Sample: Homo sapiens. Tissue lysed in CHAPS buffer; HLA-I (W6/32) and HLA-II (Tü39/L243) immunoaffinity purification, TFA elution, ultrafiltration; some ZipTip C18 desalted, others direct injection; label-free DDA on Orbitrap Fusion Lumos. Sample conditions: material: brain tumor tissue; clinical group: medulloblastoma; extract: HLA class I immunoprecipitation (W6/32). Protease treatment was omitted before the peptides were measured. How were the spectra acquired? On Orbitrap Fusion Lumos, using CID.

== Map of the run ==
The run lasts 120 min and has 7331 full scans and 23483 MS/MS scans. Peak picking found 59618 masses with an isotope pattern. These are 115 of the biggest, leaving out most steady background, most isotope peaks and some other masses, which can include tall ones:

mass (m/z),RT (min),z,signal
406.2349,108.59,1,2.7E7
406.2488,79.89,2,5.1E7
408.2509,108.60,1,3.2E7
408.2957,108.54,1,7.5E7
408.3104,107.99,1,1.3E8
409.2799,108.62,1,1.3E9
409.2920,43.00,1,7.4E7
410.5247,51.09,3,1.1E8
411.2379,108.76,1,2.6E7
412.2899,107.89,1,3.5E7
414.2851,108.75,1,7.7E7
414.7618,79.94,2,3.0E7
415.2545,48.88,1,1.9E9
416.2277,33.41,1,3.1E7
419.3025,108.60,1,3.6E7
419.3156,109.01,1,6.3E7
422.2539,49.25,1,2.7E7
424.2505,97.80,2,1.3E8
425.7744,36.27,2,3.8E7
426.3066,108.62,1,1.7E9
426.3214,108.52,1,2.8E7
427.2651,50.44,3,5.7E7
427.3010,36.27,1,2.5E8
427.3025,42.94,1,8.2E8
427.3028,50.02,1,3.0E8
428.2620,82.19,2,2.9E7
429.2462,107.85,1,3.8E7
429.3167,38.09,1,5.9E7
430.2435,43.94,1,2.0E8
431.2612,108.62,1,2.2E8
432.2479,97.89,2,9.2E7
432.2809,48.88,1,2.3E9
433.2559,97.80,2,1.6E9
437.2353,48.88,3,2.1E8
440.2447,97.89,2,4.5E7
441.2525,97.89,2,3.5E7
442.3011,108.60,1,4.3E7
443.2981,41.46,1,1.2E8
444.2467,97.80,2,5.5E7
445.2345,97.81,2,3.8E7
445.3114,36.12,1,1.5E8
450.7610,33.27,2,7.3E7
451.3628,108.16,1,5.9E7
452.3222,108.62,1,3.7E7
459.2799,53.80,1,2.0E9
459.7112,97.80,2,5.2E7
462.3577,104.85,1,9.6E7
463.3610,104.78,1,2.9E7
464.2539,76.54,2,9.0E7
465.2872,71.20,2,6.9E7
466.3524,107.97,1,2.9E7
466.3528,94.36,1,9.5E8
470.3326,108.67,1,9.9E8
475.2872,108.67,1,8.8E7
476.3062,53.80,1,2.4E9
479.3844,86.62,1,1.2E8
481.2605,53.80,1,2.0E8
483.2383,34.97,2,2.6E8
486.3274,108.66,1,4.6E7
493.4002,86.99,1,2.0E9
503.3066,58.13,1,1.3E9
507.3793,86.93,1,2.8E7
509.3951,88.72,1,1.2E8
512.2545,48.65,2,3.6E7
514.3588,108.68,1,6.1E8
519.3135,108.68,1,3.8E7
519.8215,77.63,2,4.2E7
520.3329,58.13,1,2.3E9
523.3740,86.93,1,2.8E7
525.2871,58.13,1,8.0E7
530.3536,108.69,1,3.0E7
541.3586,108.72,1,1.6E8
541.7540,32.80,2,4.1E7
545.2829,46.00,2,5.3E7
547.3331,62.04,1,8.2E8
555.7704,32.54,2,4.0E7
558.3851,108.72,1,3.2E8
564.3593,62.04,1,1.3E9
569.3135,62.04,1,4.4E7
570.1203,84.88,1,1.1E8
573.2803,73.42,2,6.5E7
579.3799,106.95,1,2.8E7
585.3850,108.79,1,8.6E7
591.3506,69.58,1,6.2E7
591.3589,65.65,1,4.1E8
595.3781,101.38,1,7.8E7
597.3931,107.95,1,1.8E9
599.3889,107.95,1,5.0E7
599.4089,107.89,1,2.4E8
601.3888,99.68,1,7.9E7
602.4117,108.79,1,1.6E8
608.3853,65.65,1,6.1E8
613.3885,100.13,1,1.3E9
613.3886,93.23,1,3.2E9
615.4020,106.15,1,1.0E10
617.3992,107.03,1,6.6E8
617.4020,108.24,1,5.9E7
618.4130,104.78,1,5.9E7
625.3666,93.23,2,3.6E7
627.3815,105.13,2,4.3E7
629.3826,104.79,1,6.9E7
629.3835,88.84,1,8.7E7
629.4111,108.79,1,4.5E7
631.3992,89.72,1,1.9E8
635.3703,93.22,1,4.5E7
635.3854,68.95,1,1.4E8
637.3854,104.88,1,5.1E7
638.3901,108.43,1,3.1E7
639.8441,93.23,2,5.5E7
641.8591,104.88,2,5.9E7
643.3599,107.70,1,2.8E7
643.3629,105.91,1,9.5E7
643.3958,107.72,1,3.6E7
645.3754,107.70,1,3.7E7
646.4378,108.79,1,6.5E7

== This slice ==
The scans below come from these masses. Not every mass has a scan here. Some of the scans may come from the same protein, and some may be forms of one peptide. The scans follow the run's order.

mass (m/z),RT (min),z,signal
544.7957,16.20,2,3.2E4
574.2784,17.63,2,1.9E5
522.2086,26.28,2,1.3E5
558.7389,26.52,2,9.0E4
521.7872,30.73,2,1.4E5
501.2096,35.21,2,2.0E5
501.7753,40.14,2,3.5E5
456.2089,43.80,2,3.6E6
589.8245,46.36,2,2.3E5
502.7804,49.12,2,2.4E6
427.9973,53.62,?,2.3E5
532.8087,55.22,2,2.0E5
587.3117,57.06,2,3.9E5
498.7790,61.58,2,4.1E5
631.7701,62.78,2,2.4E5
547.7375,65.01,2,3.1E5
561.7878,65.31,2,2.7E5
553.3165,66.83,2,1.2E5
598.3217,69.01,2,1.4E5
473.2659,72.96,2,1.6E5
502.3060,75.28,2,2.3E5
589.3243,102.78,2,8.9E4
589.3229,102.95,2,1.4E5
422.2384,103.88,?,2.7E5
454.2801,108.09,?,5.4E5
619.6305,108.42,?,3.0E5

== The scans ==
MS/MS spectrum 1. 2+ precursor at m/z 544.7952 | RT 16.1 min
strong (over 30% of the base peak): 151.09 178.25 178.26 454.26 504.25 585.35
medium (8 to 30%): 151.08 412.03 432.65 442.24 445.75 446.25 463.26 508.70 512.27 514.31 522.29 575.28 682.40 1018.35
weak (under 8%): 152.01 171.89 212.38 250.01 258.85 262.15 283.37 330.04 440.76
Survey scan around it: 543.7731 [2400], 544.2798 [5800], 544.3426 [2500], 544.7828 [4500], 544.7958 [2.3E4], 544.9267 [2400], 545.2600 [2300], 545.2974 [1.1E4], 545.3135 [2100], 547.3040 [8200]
Top candidate: RTKQAPPQY [0.90]
From: Multivesicular body subunit 12B (MVB12B, Q9H7P6)
Fragment annotation: 445.75 = b8-NH3++; 454.26 = b8++; 504.25 = y4; 514.31 = b4; 575.28 = y5; 585.35 = b5; 682.40 = b6

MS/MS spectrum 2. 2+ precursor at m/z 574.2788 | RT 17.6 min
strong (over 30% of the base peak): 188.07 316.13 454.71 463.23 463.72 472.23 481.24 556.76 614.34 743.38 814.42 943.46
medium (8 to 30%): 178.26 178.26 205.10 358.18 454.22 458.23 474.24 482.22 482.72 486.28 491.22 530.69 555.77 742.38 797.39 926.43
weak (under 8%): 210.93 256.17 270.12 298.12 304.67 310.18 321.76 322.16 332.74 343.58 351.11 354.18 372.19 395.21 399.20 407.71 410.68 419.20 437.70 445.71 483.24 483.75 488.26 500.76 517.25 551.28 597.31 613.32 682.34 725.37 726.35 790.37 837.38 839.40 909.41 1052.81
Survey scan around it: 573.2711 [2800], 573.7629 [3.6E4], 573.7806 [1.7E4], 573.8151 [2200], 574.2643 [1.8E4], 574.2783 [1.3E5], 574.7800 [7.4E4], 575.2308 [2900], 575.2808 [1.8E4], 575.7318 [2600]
Top candidate: NSRKQEAEW [0.99]
From: Clathrin light chain A (CLTA, P09496)
Fragment annotation: 205.10 = y1; 316.13 = y2-H2O; 358.18 = b3; 372.19 = b6++; 399.20 = b7-NH3++; 407.71 = b7++; 463.23 = b8-H2O++; 463.72 = b8-NH3++; 472.23 = b8++; 486.28 = b4; 517.25 = y8++; 597.31 = b5-NH3; 614.34 = b5; 725.37 = b6-H2O; 726.35 = b6-NH3; 743.38 = b6; 790.37 = y6; 797.39 = b7-NH3; 814.42 = b7; 926.43 = b8-NH3; 943.46 = b8

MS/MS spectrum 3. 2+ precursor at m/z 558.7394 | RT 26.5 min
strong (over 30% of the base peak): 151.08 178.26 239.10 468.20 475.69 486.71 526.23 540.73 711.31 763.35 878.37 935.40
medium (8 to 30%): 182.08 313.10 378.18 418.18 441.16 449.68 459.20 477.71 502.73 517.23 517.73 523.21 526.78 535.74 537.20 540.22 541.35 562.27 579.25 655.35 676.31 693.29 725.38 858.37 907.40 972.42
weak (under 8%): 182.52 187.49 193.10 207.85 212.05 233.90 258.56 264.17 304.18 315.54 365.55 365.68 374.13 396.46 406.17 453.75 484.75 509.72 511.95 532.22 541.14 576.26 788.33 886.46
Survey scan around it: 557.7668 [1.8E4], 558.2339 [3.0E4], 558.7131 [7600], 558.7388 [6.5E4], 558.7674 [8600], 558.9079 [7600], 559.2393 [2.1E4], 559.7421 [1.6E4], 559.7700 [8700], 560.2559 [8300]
Top candidate: GSNFRGGSDGY [0.99]
From: Heterogeneous nuclear ribonucleoproteins A2/B1 (HNRNPA2B1, P22626)
Fragment annotation: 182.08 = y1; 239.10 = y2; 304.18 = internal-FR; 378.18 = a4; 406.17 = b4; 441.16 = y4; 459.20 = b10-H2O++; 468.20 = b10++; 477.71 = y9-H2O++; 486.71 = y9++; 537.20 = y6-H2O; 562.27 = b5; 676.31 = b7; 693.29 = y7-H2O; 711.31 = y7; 763.35 = b8; 858.37 = y8; 878.37 = b9; 907.40 = a10; 935.40 = b10; 972.42 = y9

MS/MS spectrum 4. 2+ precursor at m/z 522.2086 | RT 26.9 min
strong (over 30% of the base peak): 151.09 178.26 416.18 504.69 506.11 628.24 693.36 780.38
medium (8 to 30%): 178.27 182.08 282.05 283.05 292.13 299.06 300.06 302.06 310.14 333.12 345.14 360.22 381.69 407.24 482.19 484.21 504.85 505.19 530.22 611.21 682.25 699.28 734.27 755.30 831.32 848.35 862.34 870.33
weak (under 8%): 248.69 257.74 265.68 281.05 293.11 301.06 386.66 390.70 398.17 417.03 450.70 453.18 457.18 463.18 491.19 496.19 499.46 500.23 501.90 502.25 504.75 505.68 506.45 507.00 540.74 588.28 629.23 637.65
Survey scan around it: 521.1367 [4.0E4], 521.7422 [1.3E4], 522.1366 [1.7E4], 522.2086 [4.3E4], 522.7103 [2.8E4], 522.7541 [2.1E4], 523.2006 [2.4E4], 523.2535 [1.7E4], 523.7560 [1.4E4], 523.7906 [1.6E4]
Top candidate: ASDAANGM(ox)QY [0.99]
From: Tyrosine-protein kinase receptor Tie-1 (TIE1, P35590)
Fragment annotation: 182.08 = y1; 292.13 = y2-H2O; 293.11 = y2-NH3; 310.14 = y2; 333.12 = internal-GM(ox)Q; 345.14 = b4; 398.17 = b5-H2O; 416.18 = b5; 457.18 = y3; 496.19 = y4-H2O; 530.22 = b6; 611.21 = y5-NH3; 628.24 = y5; 682.25 = y6-NH3; 699.28 = y6; 734.27 = b8; 862.34 = b9

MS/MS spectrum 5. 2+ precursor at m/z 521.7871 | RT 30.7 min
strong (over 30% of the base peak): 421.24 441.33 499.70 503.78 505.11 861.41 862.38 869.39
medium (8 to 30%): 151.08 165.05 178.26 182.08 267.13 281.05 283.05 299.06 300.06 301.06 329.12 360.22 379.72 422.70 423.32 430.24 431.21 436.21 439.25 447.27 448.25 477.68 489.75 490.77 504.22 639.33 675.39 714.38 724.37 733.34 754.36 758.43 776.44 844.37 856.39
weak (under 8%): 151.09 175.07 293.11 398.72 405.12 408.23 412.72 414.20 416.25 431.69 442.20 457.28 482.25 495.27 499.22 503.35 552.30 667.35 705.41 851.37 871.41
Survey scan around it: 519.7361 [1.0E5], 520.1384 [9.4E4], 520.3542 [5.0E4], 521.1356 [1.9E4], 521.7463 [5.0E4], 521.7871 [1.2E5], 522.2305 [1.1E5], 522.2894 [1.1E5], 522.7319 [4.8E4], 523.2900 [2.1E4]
Top candidate: ATRKAFTTF [0.90]
From: Inositol 1,4,5-trisphosphate-gated calcium channel ITPR1 (ITPR1, Q14643)
Fragment annotation: 267.13 = y2; 379.72 = b7-H2O++; 430.24 = b8-H2O++; 439.25 = b8++; 457.28 = b4; 675.39 = b6; 714.38 = y6; 758.43 = b7-H2O; 776.44 = b7
Apparently also in the isolation window: SSDDSKLEY (2+, m/z 522.23): 175.07 = b2; 182.08 = y1; 405.12 = b4; 552.30 = y4; 639.33 = y5; 733.34 = b7; 754.36 = y6; 862.38 = b8; 869.39 = y7

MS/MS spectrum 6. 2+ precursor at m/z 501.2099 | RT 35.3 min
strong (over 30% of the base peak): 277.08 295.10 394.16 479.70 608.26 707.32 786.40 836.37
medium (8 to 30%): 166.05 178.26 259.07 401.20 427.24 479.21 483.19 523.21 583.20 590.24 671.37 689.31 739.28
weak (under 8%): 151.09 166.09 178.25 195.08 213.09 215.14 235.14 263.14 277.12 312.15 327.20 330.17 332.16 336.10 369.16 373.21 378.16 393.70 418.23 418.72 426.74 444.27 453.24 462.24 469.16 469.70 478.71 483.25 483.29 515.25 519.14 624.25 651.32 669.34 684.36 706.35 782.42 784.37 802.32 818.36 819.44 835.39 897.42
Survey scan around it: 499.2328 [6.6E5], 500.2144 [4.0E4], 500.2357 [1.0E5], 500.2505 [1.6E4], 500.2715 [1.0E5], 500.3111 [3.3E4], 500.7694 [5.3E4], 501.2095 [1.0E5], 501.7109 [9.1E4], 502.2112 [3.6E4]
Top candidate: YVDTEVEM(ox) [0.99]
From: Inositol 1,4,5-trisphosphate-gated calcium channel ITPR1 (ITPR1, Q14643) (or a close relative)
Fragment annotation: 166.05 = y1; 235.14 = a2; 263.14 = b2; 277.08 = y2-H2O; 295.10 = y2; 330.17 = y3-CH4SO; 378.16 = b3; 394.16 = y3; 479.21 = b4; 523.21 = y4; 590.24 = b5-H2O; 608.26 = b5; 624.25 = y5; 689.31 = b6-H2O; 707.32 = b6; 739.28 = y6; 818.36 = b7-H2O; 836.37 = b7

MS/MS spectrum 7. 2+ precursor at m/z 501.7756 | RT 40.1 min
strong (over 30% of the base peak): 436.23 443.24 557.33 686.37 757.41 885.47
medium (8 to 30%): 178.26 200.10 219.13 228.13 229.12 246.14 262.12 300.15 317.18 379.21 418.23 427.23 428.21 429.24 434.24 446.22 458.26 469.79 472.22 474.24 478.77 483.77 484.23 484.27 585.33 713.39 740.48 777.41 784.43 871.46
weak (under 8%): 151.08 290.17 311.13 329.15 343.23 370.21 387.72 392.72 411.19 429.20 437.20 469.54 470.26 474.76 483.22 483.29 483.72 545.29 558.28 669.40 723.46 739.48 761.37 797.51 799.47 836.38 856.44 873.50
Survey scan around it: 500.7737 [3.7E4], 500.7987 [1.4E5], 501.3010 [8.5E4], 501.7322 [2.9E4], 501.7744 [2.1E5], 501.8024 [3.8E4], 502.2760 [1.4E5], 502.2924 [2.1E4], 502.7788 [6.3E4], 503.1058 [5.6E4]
Top candidate: KLTDVEAQV [0.99]
From: Angiopoietin-2 (ANGPT2, O15123)
Fragment annotation: 200.10 = internal-AQ; 228.13 = y2-H2O; 229.12 = y2-NH3; 246.14 = y2; 300.15 = y3-NH3; 311.13 = internal-EAQ-H2O; 317.18 = y3; 329.15 = internal-EAQ; 343.23 = b3; 379.21 = b7++; 428.21 = y4-H2O; 429.20 = y4-NH3; 434.24 = b8-H2O++; 443.24 = b8++; 446.22 = y4; 458.26 = b4; 545.29 = y5; 557.33 = b5; 686.37 = b6; 757.41 = b7; 761.37 = y7; 856.44 = y8-H2O; 885.47 = b8

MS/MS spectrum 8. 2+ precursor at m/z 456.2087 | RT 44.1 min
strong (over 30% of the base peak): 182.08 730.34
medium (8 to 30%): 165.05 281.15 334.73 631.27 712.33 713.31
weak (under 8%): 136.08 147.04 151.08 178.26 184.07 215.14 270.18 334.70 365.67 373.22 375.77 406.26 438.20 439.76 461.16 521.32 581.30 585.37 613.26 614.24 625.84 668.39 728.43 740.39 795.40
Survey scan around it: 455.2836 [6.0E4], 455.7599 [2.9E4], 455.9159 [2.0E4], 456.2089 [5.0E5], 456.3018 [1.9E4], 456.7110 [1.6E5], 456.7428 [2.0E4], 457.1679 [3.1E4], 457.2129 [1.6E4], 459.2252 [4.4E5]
Top candidate: NSDGSGLVY [0.90]
From: Integrin beta-like protein 1 (ITGBL1, O95965)
Fragment annotation: 136.08 = Y immonium; 182.08 = y1; 184.07 = b2-H2O; 270.18 = internal-GLV; 281.15 = y2; 461.16 = b5; 613.26 = b7-H2O; 614.24 = b7-NH3; 631.27 = b7; 712.33 = b8-H2O; 713.31 = b8-NH3; 730.34 = b8

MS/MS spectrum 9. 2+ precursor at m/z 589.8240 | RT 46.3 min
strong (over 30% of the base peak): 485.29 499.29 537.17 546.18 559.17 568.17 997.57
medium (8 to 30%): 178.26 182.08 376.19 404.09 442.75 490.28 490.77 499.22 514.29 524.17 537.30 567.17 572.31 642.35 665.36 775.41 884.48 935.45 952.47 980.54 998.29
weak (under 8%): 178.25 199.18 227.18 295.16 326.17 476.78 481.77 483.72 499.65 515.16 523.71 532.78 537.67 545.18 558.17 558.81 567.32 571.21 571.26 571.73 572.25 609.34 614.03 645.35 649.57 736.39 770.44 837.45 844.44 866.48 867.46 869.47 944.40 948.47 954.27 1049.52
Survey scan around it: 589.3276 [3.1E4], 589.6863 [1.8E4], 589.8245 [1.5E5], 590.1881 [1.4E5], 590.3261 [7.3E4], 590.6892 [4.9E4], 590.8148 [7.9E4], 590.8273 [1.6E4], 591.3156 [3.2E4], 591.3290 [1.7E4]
Top candidate: LLDTAQKNLY [0.99]
From: Zinc finger protein 614 (ZNF614, Q8N883)
Fragment annotation: 182.08 = y1; 199.18 = a2; 227.18 = b2; 295.16 = y2; 442.75 = b8++; 490.28 = b9-H2O++; 490.77 = b9-NH3++; 499.29 = b9++; 514.29 = b5; 537.30 = y4; 642.35 = b6; 665.36 = y5; 736.39 = y6; 770.44 = b7; 837.45 = y7; 866.48 = b8-H2O; 867.46 = b8-NH3; 884.48 = b8; 935.45 = y8-NH3; 952.47 = y8; 980.54 = b9-NH3; 997.57 = b9

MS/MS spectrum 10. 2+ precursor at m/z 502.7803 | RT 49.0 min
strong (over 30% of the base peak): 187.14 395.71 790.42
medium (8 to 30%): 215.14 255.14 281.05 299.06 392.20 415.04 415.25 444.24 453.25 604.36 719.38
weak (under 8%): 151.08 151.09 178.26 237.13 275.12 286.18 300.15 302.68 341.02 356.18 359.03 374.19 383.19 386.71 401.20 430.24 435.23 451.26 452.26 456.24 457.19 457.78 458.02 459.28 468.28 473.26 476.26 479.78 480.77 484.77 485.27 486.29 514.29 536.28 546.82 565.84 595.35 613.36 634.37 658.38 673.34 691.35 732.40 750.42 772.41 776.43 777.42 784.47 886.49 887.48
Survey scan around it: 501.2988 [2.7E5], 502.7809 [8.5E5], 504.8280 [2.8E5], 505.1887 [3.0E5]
Top candidate: TLADLVHHV [0.99]
From: Transformation/transcription domain-associated protein (TRRAP, Q9Y4A5)
Fragment annotation: 187.14 = a2; 215.14 = b2; 237.13 = y2-H2O; 255.14 = y2; 275.12 = internal-HH; 286.18 = b3; 300.15 = internal-LAD; 302.68 = y5++; 374.19 = y3-H2O; 383.19 = b4-H2O; 386.71 = y7-H2O++; 392.20 = y3; 395.71 = y7++; 401.20 = b4; 435.23 = b8-H2O++; 444.24 = b8++; 452.26 = y8++; 473.26 = y4-H2O; 486.29 = a5; 514.29 = b5; 595.35 = b6-H2O; 604.36 = y5; 613.36 = b6; 719.38 = y6; 732.40 = b7-H2O; 750.42 = b7; 772.41 = y7-H2O; 790.42 = y7; 887.48 = b8

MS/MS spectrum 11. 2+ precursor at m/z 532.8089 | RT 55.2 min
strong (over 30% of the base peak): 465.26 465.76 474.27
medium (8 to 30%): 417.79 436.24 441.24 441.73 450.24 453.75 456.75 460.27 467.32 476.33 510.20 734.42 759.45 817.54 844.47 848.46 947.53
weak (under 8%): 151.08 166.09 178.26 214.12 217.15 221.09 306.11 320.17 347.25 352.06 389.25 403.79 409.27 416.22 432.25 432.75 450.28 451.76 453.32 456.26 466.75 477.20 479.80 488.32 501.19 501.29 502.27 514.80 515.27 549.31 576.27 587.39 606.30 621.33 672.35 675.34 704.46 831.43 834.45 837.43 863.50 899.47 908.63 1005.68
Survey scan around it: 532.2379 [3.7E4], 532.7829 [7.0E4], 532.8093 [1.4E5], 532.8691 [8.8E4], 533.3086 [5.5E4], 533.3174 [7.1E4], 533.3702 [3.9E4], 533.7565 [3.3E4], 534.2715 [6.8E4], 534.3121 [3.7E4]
Top candidate: YRSLTLNVV [0.99]
From: Transformation/transcription domain-associated protein (TRRAP, Q9Y4A5)
Fragment annotation: 214.12 = internal-NV; 217.15 = y2; 320.17 = b2; 416.22 = b7-NH3++; 465.26 = b8-H2O++; 465.76 = b8-NH3++; 474.27 = b8++; 502.27 = b4-H2O; 621.33 = b5; 734.42 = b6; 831.43 = b7-NH3; 848.46 = b7; 947.53 = b8
Apparently also in the isolation window: GTM(ox)PLRNIF (2+, m/z 532.78): 166.09 = y1; 306.11 = b3; 549.31 = y4; 672.35 = b6; 759.45 = y6; 899.47 = b8

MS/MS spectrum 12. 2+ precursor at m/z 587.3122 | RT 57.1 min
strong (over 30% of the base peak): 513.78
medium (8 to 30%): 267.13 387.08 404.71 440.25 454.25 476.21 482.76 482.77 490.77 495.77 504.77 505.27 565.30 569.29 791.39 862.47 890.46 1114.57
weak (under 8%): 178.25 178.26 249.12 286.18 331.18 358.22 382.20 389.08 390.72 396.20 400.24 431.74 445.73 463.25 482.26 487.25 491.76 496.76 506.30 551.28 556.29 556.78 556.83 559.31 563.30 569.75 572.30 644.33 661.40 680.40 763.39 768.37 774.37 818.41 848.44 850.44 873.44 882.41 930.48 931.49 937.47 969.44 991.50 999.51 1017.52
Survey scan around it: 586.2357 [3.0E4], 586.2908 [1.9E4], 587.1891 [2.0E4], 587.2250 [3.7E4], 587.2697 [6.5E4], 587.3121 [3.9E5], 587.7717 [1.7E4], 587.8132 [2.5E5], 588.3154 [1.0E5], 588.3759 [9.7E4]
Top candidate: RSRGFGFVTF [0.99]
From: Heterogeneous nuclear ribonucleoproteins A2/B1 (HNRNPA2B1, P22626) (or a close relative)
Fragment annotation: 249.12 = y2-H2O; 267.13 = y2; 331.18 = b6++; 396.20 = b7-NH3++; 400.24 = b3; 404.71 = b7++; 445.73 = b8-NH3++; 454.25 = b8++; 495.77 = b9-H2O++; 504.77 = b9++; 644.33 = b6-NH3; 791.39 = b7-NH3; 890.46 = b8-NH3; 930.48 = y8; 991.50 = b9-NH3; 999.51 = y9-H2O; 1017.52 = y9

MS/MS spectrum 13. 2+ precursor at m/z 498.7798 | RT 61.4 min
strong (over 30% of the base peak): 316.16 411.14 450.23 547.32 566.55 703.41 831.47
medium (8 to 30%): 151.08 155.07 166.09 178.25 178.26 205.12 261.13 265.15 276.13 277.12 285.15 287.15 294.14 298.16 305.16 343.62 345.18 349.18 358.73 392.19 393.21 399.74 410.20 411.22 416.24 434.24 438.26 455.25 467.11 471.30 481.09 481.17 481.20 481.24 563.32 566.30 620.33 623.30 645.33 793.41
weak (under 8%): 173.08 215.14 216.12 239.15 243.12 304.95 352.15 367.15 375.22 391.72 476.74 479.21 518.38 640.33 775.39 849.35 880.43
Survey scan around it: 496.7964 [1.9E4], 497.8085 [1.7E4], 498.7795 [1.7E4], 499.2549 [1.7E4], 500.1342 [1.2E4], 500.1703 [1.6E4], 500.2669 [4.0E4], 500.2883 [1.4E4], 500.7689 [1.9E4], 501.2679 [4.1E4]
Top candidate: KSFAIGVQF [0.99]
From: Solute carrier organic anion transporter family member 2A1 (SLCO2A1, Q92959)
Fragment annotation: 166.09 = y1; 276.13 = y2-H2O; 277.12 = y2-NH3; 285.15 = internal-GVQ; 294.14 = y2; 393.21 = y3; 416.24 = b8++; 434.24 = b4; 450.23 = y4; 547.32 = b5; 563.32 = y5; 703.41 = b7; 831.47 = b8

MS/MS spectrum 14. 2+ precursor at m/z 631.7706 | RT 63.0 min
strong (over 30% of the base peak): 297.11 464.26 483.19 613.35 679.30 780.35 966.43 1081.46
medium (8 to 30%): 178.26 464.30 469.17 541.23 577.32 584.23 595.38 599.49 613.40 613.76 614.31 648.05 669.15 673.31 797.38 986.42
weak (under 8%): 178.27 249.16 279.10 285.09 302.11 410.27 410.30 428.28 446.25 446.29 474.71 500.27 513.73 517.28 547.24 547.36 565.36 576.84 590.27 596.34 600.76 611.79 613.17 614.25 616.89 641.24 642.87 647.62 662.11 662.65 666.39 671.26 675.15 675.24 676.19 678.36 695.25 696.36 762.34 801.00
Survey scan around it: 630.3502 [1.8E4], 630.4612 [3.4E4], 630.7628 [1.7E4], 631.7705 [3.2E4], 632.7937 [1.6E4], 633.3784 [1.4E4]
Top candidate: HTDDPLTWDY [0.95]
From: U3 small nucleolar RNA-associated protein 6 homolog (UTP6, Q9NYH9)
Fragment annotation: 279.10 = y2-H2O; 297.11 = y2; 302.11 = internal-WD; 469.17 = b4; 474.71 = b8-H2O++; 483.19 = y3; 541.23 = b9++; 584.23 = y4; 679.30 = b6; 762.34 = b7-H2O; 780.35 = b7; 966.43 = b8; 1081.46 = b9

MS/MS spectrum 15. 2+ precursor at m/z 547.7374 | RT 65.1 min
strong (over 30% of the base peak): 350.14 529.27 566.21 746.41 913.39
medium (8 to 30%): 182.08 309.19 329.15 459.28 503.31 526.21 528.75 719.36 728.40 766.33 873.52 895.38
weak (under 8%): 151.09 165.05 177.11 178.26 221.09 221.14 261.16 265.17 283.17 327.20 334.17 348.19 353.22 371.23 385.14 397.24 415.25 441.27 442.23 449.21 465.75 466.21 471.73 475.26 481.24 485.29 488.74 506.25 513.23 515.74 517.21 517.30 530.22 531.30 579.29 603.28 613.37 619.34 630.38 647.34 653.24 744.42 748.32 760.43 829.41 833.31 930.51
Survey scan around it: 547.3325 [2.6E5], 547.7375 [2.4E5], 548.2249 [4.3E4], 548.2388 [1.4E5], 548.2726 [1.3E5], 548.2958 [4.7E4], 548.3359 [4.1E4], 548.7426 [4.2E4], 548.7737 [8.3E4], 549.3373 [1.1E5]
Top candidate: YSEGESLFY [0.99]
From: Vacuolar protein sorting-associated protein 41 homolog (VPS41, P49754)
Fragment annotation: 182.08 = y1; 261.16 = internal-LF; 329.15 = y2; 348.19 = internal-SLF; 442.23 = y3; 529.27 = y4; 566.21 = b5; 653.24 = b6; 748.32 = b7-H2O; 766.33 = b7; 895.38 = b8-H2O; 913.39 = b8

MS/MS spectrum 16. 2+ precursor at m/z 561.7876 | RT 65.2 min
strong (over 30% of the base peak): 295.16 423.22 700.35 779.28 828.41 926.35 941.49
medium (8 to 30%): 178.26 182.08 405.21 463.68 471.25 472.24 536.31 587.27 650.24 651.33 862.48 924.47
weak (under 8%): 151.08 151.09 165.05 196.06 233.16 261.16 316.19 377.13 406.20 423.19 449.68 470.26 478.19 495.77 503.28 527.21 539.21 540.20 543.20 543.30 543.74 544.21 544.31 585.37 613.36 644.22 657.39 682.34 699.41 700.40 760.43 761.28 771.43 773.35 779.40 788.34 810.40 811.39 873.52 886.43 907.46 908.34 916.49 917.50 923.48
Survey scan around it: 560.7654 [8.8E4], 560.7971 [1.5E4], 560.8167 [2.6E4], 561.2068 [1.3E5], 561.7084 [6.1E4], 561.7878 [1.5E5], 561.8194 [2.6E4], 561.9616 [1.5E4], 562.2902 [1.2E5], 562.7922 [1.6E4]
Top candidate: LTEQDLQLY [0.99]
From: Tyrosine-protein kinase JAK2 (JAK2, O60674)
Fragment annotation: 182.08 = y1; 295.16 = y2; 316.19 = a3; 405.21 = y3-H2O; 406.20 = y3-NH3; 423.22 = y3; 470.26 = internal-DLQL; 472.24 = b4; 536.31 = y4; 587.27 = b5; 651.33 = y5; 682.34 = b6-H2O; 700.35 = b6; 779.40 = y6; 810.40 = b7-H2O; 811.39 = b7-NH3; 828.41 = b7; 923.48 = b8-H2O; 924.47 = b8-NH3; 941.49 = b8

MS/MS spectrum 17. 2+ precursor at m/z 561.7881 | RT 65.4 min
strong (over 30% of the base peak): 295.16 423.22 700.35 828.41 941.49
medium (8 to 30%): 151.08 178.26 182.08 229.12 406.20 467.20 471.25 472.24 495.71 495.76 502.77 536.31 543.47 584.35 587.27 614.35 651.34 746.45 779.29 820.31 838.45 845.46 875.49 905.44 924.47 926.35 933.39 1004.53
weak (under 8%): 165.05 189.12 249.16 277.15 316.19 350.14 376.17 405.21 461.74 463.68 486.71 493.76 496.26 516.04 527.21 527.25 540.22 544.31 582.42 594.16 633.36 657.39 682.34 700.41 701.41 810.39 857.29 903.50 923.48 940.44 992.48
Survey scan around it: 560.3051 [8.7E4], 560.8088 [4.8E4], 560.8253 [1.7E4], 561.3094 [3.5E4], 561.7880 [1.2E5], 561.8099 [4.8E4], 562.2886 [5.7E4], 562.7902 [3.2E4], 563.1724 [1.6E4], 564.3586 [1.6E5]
The same precursor as scan 16 and at about the same time. Recurring here: scan 16's b6, b7, b8, y1, y2, y3, y4 and y5.
Top candidate: LTEQDLQLY [0.99]
From: Tyrosine-protein kinase JAK2 (JAK2, O60674)
Fragment annotation: 182.08 = y1; 229.12 = internal-DL; 295.16 = y2; 316.19 = a3; 405.21 = y3-H2O; 406.20 = y3-NH3; 423.22 = y3; 472.24 = b4; 536.31 = y4; 587.27 = b5; 651.34 = y5; 682.34 = b6-H2O; 700.35 = b6; 810.39 = b7-H2O; 828.41 = b7; 923.48 = b8-H2O; 924.47 = b8-NH3; 941.49 = b8
Apparently also in the isolation window: YLKDLIEEV (2+, m/z 561.31): 277.15 = b2; 376.17 = y3; 746.45 = b6; 845.46 = y7; 875.49 = b7; 1004.53 = b8

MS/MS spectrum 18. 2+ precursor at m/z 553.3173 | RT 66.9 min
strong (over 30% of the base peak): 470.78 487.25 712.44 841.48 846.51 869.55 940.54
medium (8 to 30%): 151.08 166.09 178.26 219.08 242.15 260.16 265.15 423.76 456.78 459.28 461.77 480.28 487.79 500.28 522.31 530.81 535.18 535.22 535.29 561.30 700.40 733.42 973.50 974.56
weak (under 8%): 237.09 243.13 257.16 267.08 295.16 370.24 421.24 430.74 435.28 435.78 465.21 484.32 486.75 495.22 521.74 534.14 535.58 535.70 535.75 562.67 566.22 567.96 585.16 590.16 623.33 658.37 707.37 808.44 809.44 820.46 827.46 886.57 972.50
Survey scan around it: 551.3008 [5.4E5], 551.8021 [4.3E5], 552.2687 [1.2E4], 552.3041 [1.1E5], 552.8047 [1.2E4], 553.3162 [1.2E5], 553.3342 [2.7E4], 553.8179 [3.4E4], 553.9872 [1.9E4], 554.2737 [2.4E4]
Top candidate: LTLREVEVF [0.80]
From: Opioid growth factor receptor (OGFR, Q9NZT2), if the peptide is right
Fragment annotation: 166.09 = y1; 265.15 = y2; 421.24 = b7++; 461.77 = b8-H2O++; 470.78 = b8++; 484.32 = b4; 712.44 = b6; 841.48 = b7; 940.54 = b8

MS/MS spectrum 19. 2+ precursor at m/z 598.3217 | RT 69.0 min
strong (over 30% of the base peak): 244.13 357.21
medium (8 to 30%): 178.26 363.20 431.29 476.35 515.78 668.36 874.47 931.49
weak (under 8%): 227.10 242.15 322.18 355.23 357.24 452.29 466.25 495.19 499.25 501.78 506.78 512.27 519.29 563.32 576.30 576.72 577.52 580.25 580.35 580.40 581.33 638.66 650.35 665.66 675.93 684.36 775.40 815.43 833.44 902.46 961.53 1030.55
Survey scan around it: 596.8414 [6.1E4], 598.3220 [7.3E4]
Top candidate: FSKPSDLVGVF [0.99]
From: Tyrosine-protein kinase receptor Tie-1 (TIE1, P35590)
Fragment annotation: 322.18 = y3; 363.20 = b3; 466.25 = b9++; 506.78 = b10-H2O++; 512.27 = internal-PSDLV; 515.78 = b10++; 775.40 = b7; 815.43 = y8-H2O; 833.44 = y8; 874.47 = b8; 931.49 = b9; 961.53 = y9; 1030.55 = b10

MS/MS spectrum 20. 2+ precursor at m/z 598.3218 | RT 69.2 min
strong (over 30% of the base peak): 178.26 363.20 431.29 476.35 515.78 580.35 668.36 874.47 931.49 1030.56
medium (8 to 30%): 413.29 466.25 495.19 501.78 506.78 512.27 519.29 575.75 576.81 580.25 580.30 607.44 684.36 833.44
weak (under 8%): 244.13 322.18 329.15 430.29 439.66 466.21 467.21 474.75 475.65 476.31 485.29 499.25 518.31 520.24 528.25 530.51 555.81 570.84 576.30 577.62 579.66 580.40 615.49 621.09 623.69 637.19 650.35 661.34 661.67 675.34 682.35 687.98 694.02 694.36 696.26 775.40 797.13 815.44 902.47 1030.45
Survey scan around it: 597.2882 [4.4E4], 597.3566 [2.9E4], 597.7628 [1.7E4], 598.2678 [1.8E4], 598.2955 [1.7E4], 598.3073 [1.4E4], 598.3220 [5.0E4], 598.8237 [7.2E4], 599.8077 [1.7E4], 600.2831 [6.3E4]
The same precursor as scan 19 and at about the same time. Recurring here: that scan's b7, b8, b9, b9++, b10, b10++, y3 and y8.
Top candidate: FSKPSDLVGVF [0.98]
From: Tyrosine-protein kinase receptor Tie-1 (TIE1, P35590)
Fragment annotation: 322.18 = y3; 363.20 = b3; 466.25 = b9++; 506.78 = b10-H2O++; 512.27 = internal-PSDLV; 515.78 = b10++; 775.40 = b7; 815.44 = y8-H2O; 833.44 = y8; 874.47 = b8; 931.49 = b9; 1030.56 = b10

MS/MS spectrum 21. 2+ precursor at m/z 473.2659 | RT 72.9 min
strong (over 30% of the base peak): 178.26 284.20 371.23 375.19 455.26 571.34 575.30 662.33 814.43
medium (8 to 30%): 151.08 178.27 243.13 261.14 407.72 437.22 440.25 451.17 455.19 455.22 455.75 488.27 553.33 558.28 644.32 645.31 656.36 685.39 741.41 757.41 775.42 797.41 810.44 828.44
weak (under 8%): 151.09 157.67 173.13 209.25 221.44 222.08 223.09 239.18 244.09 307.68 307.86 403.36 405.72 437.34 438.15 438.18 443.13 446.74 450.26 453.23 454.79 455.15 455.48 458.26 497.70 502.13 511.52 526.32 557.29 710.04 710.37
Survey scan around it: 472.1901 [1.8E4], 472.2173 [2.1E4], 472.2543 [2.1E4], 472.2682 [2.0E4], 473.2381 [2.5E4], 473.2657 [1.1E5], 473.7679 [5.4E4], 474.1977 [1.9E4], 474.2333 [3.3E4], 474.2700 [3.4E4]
Top candidate: GLISSLNEI [0.99]
From: Solute carrier organic anion transporter family member 2A1 (SLCO2A1, Q92959)
Fragment annotation: 243.13 = y2-H2O; 244.09 = internal-NE; 261.14 = y2; 284.20 = b3; 371.23 = b4; 375.19 = y3; 440.25 = b5-H2O; 458.26 = b5; 488.27 = y4; 553.33 = b6-H2O; 557.29 = y5-H2O; 558.28 = y5-NH3; 571.34 = b6; 575.30 = y5; 644.32 = y6-H2O; 645.31 = y6-NH3; 662.33 = y6; 685.39 = b7; 757.41 = y7-H2O; 775.42 = y7; 797.41 = b8-NH3; 814.43 = b8

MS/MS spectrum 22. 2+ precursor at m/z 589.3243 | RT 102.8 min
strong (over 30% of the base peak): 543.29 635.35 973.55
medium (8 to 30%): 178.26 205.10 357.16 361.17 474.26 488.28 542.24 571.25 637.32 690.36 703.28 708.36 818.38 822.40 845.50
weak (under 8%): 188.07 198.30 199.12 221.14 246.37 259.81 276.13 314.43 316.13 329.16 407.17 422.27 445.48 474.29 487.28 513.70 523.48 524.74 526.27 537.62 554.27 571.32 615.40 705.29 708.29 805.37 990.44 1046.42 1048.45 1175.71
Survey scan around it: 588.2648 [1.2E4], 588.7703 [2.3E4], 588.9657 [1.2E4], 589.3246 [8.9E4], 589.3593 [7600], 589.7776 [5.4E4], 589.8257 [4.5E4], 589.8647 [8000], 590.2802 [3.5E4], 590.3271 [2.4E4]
Top candidate: VIFQFPLQW [0.90]
From: NAD(P)H dehydrogenase [quinone] 1 (NQO1, P15559)
Fragment annotation: 205.10 = y1; 276.13 = internal-FQ; 316.13 = y2-NH3; 488.28 = b4; 526.27 = y4-NH3; 543.29 = y4; 635.35 = b5; 690.36 = y5; 845.50 = b7; 973.55 = b8

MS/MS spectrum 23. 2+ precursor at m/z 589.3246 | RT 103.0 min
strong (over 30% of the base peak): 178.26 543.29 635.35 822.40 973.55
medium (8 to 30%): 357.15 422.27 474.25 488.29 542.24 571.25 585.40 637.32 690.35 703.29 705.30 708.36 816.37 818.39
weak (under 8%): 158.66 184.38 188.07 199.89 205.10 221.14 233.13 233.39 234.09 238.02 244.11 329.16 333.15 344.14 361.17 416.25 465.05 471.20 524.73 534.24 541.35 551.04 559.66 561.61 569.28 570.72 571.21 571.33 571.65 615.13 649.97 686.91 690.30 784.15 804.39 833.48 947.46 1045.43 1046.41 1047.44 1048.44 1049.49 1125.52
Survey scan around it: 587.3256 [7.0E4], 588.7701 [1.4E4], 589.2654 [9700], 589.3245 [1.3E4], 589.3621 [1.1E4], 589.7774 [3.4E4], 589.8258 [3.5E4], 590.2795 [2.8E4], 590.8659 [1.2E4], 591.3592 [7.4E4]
The same precursor as scan 22 and at about the same time. The peaks in common include scan 22's b4, b5, b8, y1 and y4.
Top candidate: VIFQFPLQW [0.80]
From: NAD(P)H dehydrogenase [quinone] 1 (NQO1, P15559), if the peptide is right
Fragment annotation: 205.10 = y1; 333.15 = y2; 488.29 = b4; 543.29 = y4; 635.35 = b5; 973.55 = b8

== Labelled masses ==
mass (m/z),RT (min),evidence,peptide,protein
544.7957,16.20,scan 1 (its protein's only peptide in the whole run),RTKQAPPQY,MVB12B (rests on one peptide)
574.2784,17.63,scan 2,NSRKQEAEW,CLTA
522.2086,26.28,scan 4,ASDAANGM(ox)QY,TIE1
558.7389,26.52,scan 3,GSNFRGGSDGY,HNRNPA2B1
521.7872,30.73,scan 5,ATRKAFTTF,ITPR1
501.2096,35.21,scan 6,YVDTEVEM(ox),ITPR1 (or a close relative)
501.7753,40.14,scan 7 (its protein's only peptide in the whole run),KLTDVEAQV,ANGPT2 (rests on one peptide)
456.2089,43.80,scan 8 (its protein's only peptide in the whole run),NSDGSGLVY,ITGBL1 (rests on one peptide)
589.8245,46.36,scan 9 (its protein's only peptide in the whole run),LLDTAQKNLY,ZNF614 (rests on one peptide)
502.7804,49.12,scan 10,TLADLVHHV,TRRAP
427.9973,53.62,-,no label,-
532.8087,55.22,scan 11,YRSLTLNVV,TRRAP
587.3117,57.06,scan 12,RSRGFGFVTF,HNRNPA2B1 (or a close relative)
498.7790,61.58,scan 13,KSFAIGVQF,SLCO2A1
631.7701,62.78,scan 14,HTDDPLTWDY,UTP6
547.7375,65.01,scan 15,YSEGESLFY,VPS41
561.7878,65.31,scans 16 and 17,LTEQDLQLY,JAK2
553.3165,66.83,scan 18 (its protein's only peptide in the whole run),LTLREVEVF (uncertain),"OGFR, if the peptide is right (rests on one peptide)"
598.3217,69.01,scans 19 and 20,FSKPSDLVGVF,TIE1
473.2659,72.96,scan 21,GLISSLNEI,SLCO2A1
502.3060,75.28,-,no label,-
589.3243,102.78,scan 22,VIFQFPLQW,NQO1
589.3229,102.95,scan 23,VIFQFPLQW (uncertain),"NQO1, if the peptide is right"
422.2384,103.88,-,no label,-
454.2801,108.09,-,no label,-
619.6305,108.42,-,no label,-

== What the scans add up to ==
- Scans 3 and 12: 2 peptides of Heterogeneous nuclear ribonucleoproteins A2/B1 (HNRNPA2B1, P22626). These scans cover residues 60-69 and 224-234 of its 353 residues. 1 of the peptides could also come from a close relative.
- Scans 4, 19 and 20: 2 peptides of Tyrosine-protein kinase receptor Tie-1 (TIE1, P35590). These scans cover residues 93-103 and 960-969 of its 1138 residues.
- Scans 5 and 6: 2 peptides of Inositol 1,4,5-trisphosphate-gated calcium channel ITPR1 (ITPR1, Q14643). These scans cover residues 1440-1447 and 1930-1938 of its 2758 residues. 1 of the peptides could also come from a close relative.
- Scans 10 and 11: 2 peptides of Transformation/transcription domain-associated protein (TRRAP, Q9Y4A5). These scans cover residues 378-386 and 1437-1445 of its 3859 residues.
- Scans 13 and 21: 2 peptides of Solute carrier organic anion transporter family member 2A1 (SLCO2A1, Q92959). These scans cover residues 71-79 and 549-557 of its 643 residues.